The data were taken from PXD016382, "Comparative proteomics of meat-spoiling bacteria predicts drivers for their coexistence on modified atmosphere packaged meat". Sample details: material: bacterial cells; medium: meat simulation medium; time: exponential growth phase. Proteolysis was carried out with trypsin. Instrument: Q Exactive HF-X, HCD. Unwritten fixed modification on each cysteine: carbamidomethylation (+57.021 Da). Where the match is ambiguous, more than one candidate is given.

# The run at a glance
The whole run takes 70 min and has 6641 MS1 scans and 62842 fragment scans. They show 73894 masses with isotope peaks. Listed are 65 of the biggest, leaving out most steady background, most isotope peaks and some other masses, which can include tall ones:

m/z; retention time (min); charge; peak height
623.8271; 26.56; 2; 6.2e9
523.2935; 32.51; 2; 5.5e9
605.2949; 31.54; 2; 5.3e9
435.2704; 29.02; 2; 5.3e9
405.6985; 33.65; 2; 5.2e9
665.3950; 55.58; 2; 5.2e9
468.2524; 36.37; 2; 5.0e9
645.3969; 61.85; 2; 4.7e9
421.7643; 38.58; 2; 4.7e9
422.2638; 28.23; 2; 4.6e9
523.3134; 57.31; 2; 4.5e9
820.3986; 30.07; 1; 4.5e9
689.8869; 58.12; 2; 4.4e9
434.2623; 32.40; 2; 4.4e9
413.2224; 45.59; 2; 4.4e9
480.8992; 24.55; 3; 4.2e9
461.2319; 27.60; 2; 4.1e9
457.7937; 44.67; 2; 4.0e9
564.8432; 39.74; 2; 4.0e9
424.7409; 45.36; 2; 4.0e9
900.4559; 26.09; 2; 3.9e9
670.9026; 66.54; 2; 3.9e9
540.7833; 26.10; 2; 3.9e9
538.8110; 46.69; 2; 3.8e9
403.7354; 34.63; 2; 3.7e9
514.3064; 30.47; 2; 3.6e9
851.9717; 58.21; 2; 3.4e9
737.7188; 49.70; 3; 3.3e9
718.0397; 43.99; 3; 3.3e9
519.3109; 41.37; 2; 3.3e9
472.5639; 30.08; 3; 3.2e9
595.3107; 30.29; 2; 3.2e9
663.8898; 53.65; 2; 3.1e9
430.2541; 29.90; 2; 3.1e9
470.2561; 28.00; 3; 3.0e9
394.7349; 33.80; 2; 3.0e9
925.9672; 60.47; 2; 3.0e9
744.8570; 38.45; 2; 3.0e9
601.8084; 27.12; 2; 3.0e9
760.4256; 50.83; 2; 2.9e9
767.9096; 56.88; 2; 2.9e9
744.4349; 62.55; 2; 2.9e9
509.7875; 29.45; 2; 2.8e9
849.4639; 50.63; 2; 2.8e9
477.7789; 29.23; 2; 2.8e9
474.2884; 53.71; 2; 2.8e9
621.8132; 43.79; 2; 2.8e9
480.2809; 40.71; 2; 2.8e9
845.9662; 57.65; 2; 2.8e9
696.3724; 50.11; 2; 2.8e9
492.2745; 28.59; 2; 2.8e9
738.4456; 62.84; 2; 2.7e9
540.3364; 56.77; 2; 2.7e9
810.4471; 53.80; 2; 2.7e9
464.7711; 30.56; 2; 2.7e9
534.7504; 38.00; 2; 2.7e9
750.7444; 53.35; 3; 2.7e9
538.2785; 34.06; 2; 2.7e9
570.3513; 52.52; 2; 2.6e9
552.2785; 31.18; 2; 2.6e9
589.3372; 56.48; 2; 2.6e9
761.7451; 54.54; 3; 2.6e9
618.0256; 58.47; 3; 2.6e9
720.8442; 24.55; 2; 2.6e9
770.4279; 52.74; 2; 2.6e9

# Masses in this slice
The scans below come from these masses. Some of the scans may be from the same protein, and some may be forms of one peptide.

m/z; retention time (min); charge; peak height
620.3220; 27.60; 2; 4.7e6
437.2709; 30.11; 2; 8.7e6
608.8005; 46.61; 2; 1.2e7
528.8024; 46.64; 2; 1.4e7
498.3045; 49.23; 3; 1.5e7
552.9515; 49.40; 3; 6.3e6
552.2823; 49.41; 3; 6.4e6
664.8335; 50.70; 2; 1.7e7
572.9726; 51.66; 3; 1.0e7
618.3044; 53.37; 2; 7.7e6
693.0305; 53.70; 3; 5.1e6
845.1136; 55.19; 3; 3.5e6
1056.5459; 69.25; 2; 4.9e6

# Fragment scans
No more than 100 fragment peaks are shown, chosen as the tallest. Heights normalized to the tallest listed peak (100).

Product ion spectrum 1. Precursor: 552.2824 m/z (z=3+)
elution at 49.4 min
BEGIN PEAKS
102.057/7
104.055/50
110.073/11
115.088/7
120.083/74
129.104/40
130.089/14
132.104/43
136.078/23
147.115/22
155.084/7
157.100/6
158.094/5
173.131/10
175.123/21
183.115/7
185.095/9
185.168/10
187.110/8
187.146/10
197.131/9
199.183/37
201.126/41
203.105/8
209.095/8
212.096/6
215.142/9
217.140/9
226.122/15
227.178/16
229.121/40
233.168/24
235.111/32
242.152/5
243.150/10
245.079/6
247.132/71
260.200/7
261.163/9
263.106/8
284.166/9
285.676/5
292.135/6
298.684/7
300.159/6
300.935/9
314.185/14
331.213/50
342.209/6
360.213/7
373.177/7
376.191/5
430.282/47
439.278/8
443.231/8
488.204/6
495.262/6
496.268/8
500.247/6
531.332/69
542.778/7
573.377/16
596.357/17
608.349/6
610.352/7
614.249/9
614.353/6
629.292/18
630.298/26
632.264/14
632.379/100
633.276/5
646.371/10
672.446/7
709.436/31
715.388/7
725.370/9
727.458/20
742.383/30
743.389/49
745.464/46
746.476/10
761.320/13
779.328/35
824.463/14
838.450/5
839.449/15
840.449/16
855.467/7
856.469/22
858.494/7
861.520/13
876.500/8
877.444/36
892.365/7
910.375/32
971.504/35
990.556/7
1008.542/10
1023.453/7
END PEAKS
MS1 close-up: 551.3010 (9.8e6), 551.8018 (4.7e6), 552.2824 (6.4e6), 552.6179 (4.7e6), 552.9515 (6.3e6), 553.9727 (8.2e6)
Proposed peptide: DKEDGSFMLTTVGVR (confident)
Source protein: endopeptidase La (RAK27_16835, A0AAW9K6K3)
Identified fragments: immonium E (102.057), immonium M (104.055), immonium F (120.083), y1-NH3 (158.094), y1 (175.123), b2-H2O (226.122), int GSF (292.135), y3-NH3 (314.185), y3 (331.213), b3 (373.177), y4 (430.282), b4 (488.204), y5 (531.332), b6-H2O (614.249), b6 (632.264), y6 (632.379), y7-H2O (727.458), y7 (745.464), b7-H2O (761.320), b7 (779.328), y8-H2O (858.494), y8 (876.500), b8-H2O (892.365), b8 (910.375), b9 (1023.453)

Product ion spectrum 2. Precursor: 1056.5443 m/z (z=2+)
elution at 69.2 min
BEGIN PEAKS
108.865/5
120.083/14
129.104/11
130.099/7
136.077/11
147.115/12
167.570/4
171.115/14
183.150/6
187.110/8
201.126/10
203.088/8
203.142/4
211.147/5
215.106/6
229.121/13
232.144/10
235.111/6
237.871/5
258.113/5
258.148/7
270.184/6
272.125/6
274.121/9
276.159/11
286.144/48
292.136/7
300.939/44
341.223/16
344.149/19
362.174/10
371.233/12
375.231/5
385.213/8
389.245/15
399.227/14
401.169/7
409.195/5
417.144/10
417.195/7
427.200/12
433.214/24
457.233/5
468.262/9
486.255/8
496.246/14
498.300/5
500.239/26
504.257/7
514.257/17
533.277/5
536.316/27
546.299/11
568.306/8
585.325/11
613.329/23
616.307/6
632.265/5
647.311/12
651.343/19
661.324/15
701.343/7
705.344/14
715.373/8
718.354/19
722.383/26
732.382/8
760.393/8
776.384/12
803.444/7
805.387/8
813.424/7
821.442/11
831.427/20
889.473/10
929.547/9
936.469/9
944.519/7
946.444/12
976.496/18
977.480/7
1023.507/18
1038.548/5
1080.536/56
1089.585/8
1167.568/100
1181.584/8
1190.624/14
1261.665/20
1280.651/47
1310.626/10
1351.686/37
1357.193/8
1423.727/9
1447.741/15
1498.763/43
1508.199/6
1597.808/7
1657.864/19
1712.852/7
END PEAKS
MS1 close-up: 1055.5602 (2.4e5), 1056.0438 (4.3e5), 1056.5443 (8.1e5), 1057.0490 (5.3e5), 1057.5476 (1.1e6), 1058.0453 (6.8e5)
Proposed peptide: GLDIDVFAISGSDVADFLEK via the M+1 peak (confident)
Source protein: PTS sugar transporter subunit IIB (RAK27_08305, A0AAW9K4N9)
Identified fragments: immonium F (120.083), y1-H2O (129.104), y1 (147.115), b2 (171.115), int DV-CO (187.110), int IS (201.126), int DV (215.106), int LD (229.121), a3 (258.148), y2 (276.159), b3 (286.144), int DID (344.149), int DVF (362.174), y3-H2O (371.233), y3 (389.245), b4 (399.227), int DVAD (401.169), int DVFA (433.214), int LDID (457.233), b5-H2O (496.246), b5 (514.257), y4 (536.316), b6 (613.329), y5 (651.343), y6-NH3 (705.344), y6 (722.383), b7 (760.393), y7-H2O (803.444), b8-H2O (813.424), y7 (821.442), b8 (831.427), y8 (936.469), b9 (944.519), y9 (1023.507), y10 (1080.536), y11 (1167.568), y12 (1280.651), y13 (1351.686), y14 (1498.763), y15 (1597.808), y16 (1712.852)

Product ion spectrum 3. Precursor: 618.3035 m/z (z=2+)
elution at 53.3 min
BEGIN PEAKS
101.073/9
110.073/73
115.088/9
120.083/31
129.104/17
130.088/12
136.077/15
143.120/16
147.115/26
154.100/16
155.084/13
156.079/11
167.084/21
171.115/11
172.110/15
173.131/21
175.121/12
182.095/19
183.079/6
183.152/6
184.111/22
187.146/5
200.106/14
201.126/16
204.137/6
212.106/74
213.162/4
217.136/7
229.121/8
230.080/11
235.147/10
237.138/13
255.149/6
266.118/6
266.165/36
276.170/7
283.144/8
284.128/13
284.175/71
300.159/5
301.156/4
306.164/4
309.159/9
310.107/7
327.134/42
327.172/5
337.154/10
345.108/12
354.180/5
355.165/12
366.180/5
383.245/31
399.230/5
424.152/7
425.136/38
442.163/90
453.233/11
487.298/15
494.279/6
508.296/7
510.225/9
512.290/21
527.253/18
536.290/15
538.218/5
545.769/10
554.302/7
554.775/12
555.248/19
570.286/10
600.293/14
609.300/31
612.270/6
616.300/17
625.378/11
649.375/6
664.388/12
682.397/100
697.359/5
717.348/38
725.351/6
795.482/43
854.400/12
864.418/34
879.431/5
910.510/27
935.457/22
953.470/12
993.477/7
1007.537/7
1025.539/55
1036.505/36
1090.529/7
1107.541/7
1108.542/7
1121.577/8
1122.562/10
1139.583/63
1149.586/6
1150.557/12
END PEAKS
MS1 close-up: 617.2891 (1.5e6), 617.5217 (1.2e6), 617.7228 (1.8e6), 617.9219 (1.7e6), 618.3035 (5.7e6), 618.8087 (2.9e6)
Proposed peptide: QATAFTYFMR (confident)
Source protein: endopeptidase La (RAK27_16835, A0AAW9K6K3)
Identified fragments: a1 (101.073), immonium F (120.083), immonium Y (136.077), a2 (172.110), y1 (175.121), b2-H2O (182.095), b2-NH3 (183.079), b2 (200.106), b3-H2O (283.144), b3-NH3 (284.128), b3 (301.156), y2 (306.164), b4-H2O (354.180), b4-NH3 (355.165), y3 (453.233), precursor-H2O++ (609.300), y4 (616.300), y5 (717.348), y6 (864.418), y7 (935.457), y8 (1036.505), y9 (1107.541), y9 iso1 (1108.542)

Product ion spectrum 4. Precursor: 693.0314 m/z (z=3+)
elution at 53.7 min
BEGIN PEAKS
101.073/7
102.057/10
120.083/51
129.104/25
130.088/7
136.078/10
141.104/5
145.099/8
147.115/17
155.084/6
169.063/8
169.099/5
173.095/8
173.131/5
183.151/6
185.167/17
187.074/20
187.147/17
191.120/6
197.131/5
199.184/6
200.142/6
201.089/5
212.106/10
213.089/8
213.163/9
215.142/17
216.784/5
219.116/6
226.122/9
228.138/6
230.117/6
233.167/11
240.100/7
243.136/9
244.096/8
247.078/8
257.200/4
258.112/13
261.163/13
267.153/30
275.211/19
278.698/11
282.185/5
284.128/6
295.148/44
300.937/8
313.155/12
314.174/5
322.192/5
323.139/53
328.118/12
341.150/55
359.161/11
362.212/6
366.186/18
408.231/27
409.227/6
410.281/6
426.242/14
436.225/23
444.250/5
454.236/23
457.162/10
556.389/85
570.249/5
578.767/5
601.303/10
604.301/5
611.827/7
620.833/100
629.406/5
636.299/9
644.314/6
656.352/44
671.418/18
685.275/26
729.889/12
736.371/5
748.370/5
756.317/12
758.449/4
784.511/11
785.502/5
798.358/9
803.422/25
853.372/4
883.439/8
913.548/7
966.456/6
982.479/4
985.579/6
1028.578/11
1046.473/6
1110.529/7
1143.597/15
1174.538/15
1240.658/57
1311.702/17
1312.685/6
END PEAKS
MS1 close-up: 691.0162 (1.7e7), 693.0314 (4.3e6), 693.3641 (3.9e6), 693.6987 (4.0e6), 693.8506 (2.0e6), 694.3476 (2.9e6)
Proposed peptide: EGATIFFAPDDEIDPAIKK (confident)
Source protein: endopeptidase La (RAK27_16835, A0AAW9K6K3)
Identified fragments: a1 (102.057), immonium F (120.083), y1-H2O (129.104), y1-NH3 (130.088), int AP-CO (141.104), int AT-CO (145.099), y1 (147.115), int AT-H2O (155.084), b2-H2O (169.063), int AP (169.099), int AT (173.095), b2 (187.074), int TI-CO (187.147), int FA-CO (191.120), int TI-H2O (197.131), int PD (213.089), int TI (215.142), int FA (219.116), a3 (230.117), int IF-CO (233.167), b3-H2O (240.100), int EI (243.136), y2-H2O (257.200), b3 (258.112), int IF (261.163), int FF-CO (267.153), y2 (275.211), y5++ (278.698), int PAI (282.185), int APD (284.128), int FF (295.148), int PDD (328.118), b4-H2O (341.150), b4 (359.161), int TIF (362.212), int FFA (366.186), int IFF (408.231), int PAIK (410.281), b5-H2O (454.236), int PDDE (457.162), y5 (556.389), int PDDEI (570.249), b6-H2O (601.303), y11-H2O++ (611.827), y11++ (620.833), y12++ (656.352), y6 (671.418), int PDDEID (685.275), y13++ (729.889), b7-H2O (748.370), y14++ (803.422), y8 (913.548), y9 (1028.578), y10 (1143.597), y11 (1240.658), y12 (1311.702)

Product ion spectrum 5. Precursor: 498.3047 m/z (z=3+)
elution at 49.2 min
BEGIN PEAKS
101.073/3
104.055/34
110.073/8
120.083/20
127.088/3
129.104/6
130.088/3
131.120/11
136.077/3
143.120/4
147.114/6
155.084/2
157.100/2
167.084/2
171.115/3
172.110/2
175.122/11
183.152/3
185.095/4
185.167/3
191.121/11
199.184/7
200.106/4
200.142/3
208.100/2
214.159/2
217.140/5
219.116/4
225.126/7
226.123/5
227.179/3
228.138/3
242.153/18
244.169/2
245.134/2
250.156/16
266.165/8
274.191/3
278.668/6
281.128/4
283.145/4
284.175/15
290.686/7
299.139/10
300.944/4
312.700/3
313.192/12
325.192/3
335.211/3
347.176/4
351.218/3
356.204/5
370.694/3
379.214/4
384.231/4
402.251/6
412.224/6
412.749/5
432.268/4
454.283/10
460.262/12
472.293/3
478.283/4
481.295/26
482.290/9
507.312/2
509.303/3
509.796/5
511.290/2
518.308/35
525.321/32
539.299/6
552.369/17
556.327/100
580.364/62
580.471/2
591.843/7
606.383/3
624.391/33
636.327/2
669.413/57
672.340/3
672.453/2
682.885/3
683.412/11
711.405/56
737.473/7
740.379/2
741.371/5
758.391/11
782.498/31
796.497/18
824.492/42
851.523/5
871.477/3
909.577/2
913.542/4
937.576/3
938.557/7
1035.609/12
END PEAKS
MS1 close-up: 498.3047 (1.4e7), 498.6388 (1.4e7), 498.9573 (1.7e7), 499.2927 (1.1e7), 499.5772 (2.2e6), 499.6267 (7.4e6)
Proposed peptide: RPINVMLLGPQVR (confident)
Source protein: PTS sugar transporter subunit IIB (RAK27_08305, A0AAW9K4N9)
Identified fragments: immonium Q (101.073), immonium M (104.055), int GP-CO (127.088), int LG-CO (143.120), int GP (155.084), int LG (171.115), y1 (175.122), int LL-CO (199.184), int IN-CO (200.142), int ML-CO (217.140), int PQ (226.123), int LL (227.179), int IN (228.138), int ML (245.134), y4++ (250.156), y2 (274.191), y5++ (278.668), int GPQ (283.145), b5++ (290.686), int PIN (325.192), y6++ (335.211), b6++ (356.204), y3 (402.251), b7++ (412.749), b4 (481.295), y5-NH3 (539.299), a5 (552.369), y5 (556.327), b5 (580.364), y6 (669.413), a6 (683.412), b6 (711.405), y7 (782.498), a7 (796.497), b7 (824.492), a8 (909.577), y8 (913.542), b8 (937.576)
Further peaks fit a co-eluting peptide: IQAFPSNIVAGIHK/3 at m/z 498.96, with y1 (147.114), b2 (242.153), y2 (284.175), b3 (313.192), y4 (454.283), b4 (460.262), y5 (525.321), y6 (624.391), y7 (737.473), b7 (758.391), y8 (851.523), b8 (871.477), y9 (938.557), y10 (1035.609)

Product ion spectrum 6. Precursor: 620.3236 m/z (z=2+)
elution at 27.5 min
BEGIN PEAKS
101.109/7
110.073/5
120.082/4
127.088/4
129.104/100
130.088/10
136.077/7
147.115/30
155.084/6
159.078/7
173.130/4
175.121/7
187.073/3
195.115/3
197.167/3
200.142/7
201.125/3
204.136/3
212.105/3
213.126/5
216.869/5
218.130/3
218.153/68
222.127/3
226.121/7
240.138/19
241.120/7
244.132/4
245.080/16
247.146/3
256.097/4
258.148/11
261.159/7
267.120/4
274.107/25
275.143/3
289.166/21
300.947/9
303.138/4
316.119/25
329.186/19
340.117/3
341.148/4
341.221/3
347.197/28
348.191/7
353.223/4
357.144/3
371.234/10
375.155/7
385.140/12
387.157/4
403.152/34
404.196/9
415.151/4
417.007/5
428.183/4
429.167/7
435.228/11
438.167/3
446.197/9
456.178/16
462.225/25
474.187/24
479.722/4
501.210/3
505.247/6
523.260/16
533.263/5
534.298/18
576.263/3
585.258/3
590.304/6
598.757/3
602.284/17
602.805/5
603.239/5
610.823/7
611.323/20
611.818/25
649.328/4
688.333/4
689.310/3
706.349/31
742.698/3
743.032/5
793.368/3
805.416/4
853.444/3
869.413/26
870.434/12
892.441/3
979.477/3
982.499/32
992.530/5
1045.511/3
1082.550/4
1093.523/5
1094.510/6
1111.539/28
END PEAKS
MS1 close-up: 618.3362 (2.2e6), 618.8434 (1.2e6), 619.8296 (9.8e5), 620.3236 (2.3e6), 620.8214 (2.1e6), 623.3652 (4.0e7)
Proposed peptide: KELYGDVSSNK (confident)
Source protein: endopeptidase La (RAK27_16835, A0AAW9K6K3)
Identified fragments: a1 (101.109), y1-H2O (129.104), y1-NH3 (130.088), immonium Y (136.077), y1 (147.115), b2-H2O (240.138), b2-NH3 (241.120), y2-NH3 (244.132), b2 (258.148), y2 (261.159), y3 (348.191), b3-H2O (353.223), b3 (371.234), y4 (435.228), b4 (534.298), precursor-H2O++ (611.323), precursor-NH3++ (611.818), y6 (649.328), b6-H2O (688.333), b6-NH3 (689.310), b6 (706.349), b7 (805.416), y8 (869.413), b8 (892.441), b9 (979.477), y9 (982.499), b10 (1093.523), y10-NH3 (1094.510), y10 (1111.539)

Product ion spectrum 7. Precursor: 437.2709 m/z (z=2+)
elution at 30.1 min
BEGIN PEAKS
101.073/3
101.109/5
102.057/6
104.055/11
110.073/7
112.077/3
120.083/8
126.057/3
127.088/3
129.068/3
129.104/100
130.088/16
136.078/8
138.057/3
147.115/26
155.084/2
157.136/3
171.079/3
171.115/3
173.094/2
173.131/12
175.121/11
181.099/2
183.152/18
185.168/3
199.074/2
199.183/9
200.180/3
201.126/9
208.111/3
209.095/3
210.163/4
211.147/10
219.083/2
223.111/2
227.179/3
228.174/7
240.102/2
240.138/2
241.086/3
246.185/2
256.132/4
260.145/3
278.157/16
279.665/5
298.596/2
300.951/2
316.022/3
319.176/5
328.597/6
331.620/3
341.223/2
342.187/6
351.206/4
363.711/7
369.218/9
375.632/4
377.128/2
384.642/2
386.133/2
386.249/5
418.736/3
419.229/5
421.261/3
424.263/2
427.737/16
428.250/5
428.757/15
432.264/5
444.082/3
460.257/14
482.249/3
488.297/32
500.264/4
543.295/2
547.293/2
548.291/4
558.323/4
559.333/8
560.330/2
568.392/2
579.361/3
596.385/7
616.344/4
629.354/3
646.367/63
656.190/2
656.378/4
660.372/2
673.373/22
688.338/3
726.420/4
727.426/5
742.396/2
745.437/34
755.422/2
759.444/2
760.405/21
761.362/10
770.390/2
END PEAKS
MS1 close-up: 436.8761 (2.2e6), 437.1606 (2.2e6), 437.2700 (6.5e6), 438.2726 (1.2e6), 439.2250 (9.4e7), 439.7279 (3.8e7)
Proposed peptide: KVSAPLMK (confident)
Source protein: endopeptidase La (RAK27_16835, A0AAW9K6K3)
Identified fragments: a1 (101.109), immonium M (104.055), y1-H2O (129.104), y1-NH3 (130.088), y1 (147.115), a2 (200.180), b2-H2O (210.163), b2-NH3 (211.147), b2 (228.174), int SAP (256.132), y2-H2O (260.145), y2 (278.157), int PLM (342.187), b4-NH3 (369.218), b4 (386.249), precursor-NH3++ (428.757), y4 (488.297), y5 (559.333), a6 (568.392), b6-NH3 (579.361), b6 (596.385), y6 (646.367), b7 (727.426), y7 (745.437)

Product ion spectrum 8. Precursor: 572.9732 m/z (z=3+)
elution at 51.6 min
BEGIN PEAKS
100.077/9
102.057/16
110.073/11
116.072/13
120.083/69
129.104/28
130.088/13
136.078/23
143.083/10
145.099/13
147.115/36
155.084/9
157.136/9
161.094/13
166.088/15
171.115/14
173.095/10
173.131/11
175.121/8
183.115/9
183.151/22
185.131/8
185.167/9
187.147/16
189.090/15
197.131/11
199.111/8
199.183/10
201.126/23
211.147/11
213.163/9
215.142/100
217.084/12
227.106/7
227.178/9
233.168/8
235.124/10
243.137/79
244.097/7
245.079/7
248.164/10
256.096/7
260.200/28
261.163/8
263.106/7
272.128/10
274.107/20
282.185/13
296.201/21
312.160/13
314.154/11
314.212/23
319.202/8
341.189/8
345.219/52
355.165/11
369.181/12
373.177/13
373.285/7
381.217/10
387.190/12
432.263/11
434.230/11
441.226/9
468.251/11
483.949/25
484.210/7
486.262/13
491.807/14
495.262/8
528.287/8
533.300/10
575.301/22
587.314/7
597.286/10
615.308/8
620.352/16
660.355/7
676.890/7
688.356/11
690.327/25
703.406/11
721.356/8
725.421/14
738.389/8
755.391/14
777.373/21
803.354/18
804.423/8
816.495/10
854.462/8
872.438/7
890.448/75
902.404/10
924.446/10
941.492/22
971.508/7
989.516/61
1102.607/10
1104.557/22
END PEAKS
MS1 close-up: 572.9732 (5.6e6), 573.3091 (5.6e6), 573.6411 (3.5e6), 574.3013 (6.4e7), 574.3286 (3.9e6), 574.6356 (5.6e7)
Proposed peptide: LEVGDTIVSLDGHSFK (confident)
Source protein: endopeptidase La (RAK27_16835, A0AAW9K6K3)
Identified fragments: immonium E (102.057), immonium H (110.073), immonium F (120.083), y1-H2O (129.104), y1-NH3 (130.088), y1 (147.115), a2 (215.142), b2 (243.137), int GDT-H2O (256.096), int VGD (272.128), int GDT (274.107), a3 (314.212), int VGDT (373.177), y3 (381.217), int GDTI (387.190), y9-H2O++ (486.262), y9++ (495.262), y5 (575.301), a6 (587.314), b6 (615.308), y13++ (688.356), y6 (690.327), y8-H2O (872.438), y8 (890.448), y9-H2O (971.508), y9 (989.516), y10 (1102.607)
Further peaks fit a co-eluting peptide: ATAPHVTLFDEVDATK/3 at m/z 572.30, with b2 (173.095), y2 (248.164), y3 (319.202), b4 (341.189), y4 (434.230), y5 (533.300), y7 (777.373), y8 (924.446)

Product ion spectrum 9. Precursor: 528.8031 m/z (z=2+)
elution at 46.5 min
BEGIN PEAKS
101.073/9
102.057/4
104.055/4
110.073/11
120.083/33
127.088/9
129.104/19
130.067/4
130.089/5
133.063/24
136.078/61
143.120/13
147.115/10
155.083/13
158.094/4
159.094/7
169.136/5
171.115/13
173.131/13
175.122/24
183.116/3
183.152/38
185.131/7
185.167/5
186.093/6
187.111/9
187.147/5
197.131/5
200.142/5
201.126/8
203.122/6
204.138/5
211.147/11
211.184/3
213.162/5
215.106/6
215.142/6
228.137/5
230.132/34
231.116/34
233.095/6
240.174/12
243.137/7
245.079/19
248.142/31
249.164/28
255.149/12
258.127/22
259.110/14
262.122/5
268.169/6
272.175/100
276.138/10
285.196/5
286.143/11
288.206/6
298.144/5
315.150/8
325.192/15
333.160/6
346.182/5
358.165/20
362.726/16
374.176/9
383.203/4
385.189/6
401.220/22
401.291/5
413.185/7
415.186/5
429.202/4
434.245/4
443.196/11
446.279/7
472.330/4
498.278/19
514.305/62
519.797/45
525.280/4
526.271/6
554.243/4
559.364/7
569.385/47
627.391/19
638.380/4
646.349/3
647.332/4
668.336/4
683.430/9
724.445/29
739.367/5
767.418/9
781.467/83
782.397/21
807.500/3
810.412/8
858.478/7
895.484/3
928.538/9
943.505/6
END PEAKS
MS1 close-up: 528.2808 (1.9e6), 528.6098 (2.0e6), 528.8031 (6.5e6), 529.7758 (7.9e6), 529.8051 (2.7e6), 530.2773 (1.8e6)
Proposed peptide: QFGPILEPR (confident)
Source protein: PTS sugar transporter subunit IIB (RAK27_08305, A0AAW9K4N9)
Identified fragments: a1 (101.073), immonium E (102.057), immonium F (120.083), int GP-CO (127.088), int GP (155.083), y1-NH3 (158.094), y1 (175.122), int PI-CO (183.152), int PI (211.147), int LE-CO (215.142), int LE (243.137), a2 (248.142), y2-NH3 (255.149), b2-H2O (258.127), b2-NH3 (259.110), int GPI (268.169), y2 (272.175), b2 (276.138), b3-H2O (315.150), b3 (333.160), y6++ (362.726), y3 (401.220), b4-NH3 (413.185), y4 (514.305), precursor-H2O++ (519.797), b5-NH3 (526.271), y5 (627.391), b6-H2O (638.380), y6 (724.445), b7-H2O (767.418), y7 (781.467), y8 (928.538)

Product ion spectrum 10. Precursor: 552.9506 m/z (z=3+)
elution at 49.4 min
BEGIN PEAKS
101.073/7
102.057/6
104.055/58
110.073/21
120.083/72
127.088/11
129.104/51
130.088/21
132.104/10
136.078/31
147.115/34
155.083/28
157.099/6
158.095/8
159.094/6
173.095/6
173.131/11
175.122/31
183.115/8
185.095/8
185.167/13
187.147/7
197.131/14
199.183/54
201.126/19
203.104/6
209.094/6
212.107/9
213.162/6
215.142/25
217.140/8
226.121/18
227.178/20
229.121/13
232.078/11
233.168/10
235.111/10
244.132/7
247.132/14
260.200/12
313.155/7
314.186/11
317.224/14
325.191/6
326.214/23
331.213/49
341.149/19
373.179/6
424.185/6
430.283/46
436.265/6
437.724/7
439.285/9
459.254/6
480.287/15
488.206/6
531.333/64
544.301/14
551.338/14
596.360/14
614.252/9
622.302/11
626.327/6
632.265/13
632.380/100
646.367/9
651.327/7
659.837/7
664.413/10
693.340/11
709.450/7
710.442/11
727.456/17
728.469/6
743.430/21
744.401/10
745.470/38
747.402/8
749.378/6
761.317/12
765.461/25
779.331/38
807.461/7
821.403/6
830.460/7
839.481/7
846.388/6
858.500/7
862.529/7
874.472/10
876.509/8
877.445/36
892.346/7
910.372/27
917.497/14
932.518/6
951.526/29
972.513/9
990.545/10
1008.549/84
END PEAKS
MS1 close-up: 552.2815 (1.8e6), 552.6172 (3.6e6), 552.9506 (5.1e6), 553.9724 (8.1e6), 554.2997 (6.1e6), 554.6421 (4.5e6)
Proposed peptide: DKEDGSFMLTTVGVR via the M+2 peak (confident)
Source protein: endopeptidase La (RAK27_16835, A0AAW9K6K3)
Identified fragments: immonium E (102.057), immonium M (104.055), immonium F (120.083), y1-NH3 (158.095), y1 (175.122), b2-H2O (226.121), b2 (244.132), y3-NH3 (314.186), y3 (331.213), b3 (373.179), y4 (430.283), b4 (488.206), y5 (531.333), b6-H2O (614.252), b6 (632.265), y6 (632.380), y7-H2O (727.456), y7 (745.470), b7-H2O (761.317), b7 (779.331), y8-H2O (858.500), y8 (876.509), b8 (910.372)

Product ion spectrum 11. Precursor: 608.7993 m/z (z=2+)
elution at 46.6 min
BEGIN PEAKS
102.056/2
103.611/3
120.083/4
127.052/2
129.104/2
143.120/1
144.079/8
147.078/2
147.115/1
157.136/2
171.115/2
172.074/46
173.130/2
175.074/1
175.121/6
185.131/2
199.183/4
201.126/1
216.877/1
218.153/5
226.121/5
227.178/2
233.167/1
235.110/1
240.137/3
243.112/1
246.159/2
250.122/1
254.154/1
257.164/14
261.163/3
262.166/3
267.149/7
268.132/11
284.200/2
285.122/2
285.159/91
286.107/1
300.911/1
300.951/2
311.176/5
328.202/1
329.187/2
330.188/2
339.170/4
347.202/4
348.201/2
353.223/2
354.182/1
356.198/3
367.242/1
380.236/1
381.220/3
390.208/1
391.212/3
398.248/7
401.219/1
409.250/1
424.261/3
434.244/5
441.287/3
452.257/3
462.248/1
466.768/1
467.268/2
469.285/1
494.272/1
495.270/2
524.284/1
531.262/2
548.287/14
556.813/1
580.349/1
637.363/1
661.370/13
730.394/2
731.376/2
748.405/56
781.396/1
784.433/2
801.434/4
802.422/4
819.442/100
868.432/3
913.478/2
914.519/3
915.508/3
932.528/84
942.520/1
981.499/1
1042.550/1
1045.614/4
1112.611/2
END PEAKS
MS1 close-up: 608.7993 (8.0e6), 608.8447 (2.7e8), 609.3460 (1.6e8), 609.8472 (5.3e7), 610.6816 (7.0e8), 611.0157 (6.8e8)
Proposed peptide: SSEEFIDYVK (fairly confident)
Source protein: endopeptidase La (RAK27_16835, A0AAW9K6K3)
Identified fragments: immonium E (102.056), immonium F (120.083), y1-H2O (129.104), a2 (147.078), y1 (147.115), b2 (175.074), b3-H2O (286.107), y3 (409.250), y5 (637.363), y6 (784.433), y7 (913.478)
Further peaks fit a co-eluting peptide: NGLLASLNSTAR/2 at m/z 608.84, with b2 (172.074), y1 (175.121), y2 (246.159), b3 (285.159), b4 (398.248), y4 (434.244), b5 (469.285), y5 (548.287), y6 (661.370), y7 (748.405), y8 (819.442), y9 (932.528), y10 (1045.614)

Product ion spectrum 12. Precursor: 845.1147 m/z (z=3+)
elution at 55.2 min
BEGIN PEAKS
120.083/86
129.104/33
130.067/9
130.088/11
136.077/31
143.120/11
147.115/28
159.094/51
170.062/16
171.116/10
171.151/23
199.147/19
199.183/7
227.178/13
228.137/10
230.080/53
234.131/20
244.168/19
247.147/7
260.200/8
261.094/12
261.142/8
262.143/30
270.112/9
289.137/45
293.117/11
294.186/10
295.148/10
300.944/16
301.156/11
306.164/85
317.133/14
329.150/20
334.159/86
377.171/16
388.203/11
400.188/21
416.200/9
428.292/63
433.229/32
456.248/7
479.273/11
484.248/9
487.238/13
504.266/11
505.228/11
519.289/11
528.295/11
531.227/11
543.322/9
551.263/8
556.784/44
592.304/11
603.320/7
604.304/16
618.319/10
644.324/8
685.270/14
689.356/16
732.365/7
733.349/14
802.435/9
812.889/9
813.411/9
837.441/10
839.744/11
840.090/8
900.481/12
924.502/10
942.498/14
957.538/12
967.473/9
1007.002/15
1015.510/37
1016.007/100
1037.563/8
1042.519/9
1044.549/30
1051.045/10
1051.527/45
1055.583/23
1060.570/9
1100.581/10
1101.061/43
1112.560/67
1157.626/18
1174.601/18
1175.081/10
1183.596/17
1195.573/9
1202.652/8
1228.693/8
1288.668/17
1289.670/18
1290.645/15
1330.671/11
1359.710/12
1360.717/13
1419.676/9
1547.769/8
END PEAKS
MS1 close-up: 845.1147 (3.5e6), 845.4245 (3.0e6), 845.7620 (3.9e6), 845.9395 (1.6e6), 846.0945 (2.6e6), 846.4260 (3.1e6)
Proposed peptide: VVAADKEGATIFFAPDDEIDPAIK via the M+1 peak (confident)
Source protein: endopeptidase La (RAK27_16835, A0AAW9K6K3)
Identified fragments: immonium F (120.083), y1-H2O (129.104), y1-NH3 (130.088), y1 (147.115), a2 (171.151), b2 (199.147), y2 (260.200), y4 (428.292), b5 (456.248), int IFFA (479.273), b11-H2O++ (519.289), b11++ (528.295), y5 (543.322), y10++ (556.784), y11++ (592.304), y15-H2O++ (837.441), y8 (900.481), b10-H2O (924.502), b10 (942.498), y9 (1015.510), b11-H2O (1037.563), b11 (1055.583), y10 (1112.560), y11 (1183.596), b12 (1202.652), y12 (1330.671)

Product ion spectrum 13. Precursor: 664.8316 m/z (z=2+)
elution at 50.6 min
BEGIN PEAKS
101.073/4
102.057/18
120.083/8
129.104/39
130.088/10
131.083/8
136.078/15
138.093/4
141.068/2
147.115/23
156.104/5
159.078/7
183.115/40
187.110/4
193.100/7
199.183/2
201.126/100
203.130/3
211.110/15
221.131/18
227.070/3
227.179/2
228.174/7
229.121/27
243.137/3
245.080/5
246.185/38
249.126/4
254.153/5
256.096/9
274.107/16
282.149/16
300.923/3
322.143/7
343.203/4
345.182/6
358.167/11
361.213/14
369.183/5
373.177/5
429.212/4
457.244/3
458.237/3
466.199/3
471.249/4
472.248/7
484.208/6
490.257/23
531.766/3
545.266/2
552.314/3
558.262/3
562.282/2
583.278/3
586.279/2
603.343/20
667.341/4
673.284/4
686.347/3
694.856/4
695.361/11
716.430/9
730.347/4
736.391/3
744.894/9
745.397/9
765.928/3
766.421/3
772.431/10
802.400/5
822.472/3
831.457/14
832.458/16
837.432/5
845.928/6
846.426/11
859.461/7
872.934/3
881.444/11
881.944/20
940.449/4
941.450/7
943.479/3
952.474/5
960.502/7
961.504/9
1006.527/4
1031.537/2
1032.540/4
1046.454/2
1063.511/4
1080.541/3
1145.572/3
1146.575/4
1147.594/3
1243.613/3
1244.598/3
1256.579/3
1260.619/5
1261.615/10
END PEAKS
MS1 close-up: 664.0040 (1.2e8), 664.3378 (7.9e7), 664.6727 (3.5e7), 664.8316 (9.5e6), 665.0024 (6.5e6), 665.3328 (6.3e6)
Proposed peptide: TFQDAVDYLEK (fairly confident)
Source protein: endopeptidase La (RAK27_16835, A0AAW9K6K3)
Identified fragments: immonium Q (101.073), immonium E (102.057), immonium F (120.083), y1-H2O (129.104), y1-NH3 (130.088), immonium Y (136.078), y1 (147.115), a2 (221.131), b2 (249.126), y9-H2O++ (531.766), y4 (552.314), y5 (667.341), y6 (766.421), y7 (837.432), y8 (952.474), y9-NH3 (1063.511), y9 (1080.541)
Further peaks fit a co-eluting peptide: TGYFSPLGQMAR/2 at m/z 664.34, with b2 (159.078), b3 (322.143), y5 (562.282), y8 (859.461), y9 (1006.527)

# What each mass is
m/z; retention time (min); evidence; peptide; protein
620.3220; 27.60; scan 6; KELYGDVSSNK; endopeptidase La (A0AAW9K6K3)
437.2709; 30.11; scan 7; KVSAPLMK; endopeptidase La (A0AAW9K6K3)
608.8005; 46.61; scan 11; SSEEFIDYVK; endopeptidase La (A0AAW9K6K3)
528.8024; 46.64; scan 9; QFGPILEPR; PTS sugar transporter subunit IIB (A0AAW9K4N9)
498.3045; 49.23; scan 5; RPINVMLLGPQVR; PTS sugar transporter subunit IIB (A0AAW9K4N9)
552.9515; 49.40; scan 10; DKEDGSFMLTTVGVR via the M+2 peak; endopeptidase La (A0AAW9K6K3)
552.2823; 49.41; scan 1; DKEDGSFMLTTVGVR; endopeptidase La (A0AAW9K6K3)
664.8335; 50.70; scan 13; TFQDAVDYLEK; endopeptidase La (A0AAW9K6K3)
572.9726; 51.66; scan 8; LEVGDTIVSLDGHSFK; endopeptidase La (A0AAW9K6K3)
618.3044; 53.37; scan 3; QATAFTYFMR; endopeptidase La (A0AAW9K6K3)
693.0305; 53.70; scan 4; EGATIFFAPDDEIDPAIKK; endopeptidase La (A0AAW9K6K3)
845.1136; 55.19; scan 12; VVAADKEGATIFFAPDDEIDPAIK via the M+1 peak; endopeptidase La (A0AAW9K6K3)
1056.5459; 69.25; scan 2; GLDIDVFAISGSDVADFLEK via the M+1 peak; PTS sugar transporter subunit IIB (A0AAW9K4N9)

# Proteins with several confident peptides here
- Scans 1, 3, 4, 6, 7, 8, 10, 11, 12 and 13: 9 peptides of endopeptidase La (RAK27_16835, A0AAW9K6K3). These scans cover residues 51-75, 86-96, 147-172, 192-199, 281-305 and 335-345 of its 345 residues.
- Scans 2, 5 and 9: 3 peptides of PTS sugar transporter subunit IIB (RAK27_08305, A0AAW9K4N9). These scans cover residues 31-63 and 68-76 of its 108 residues.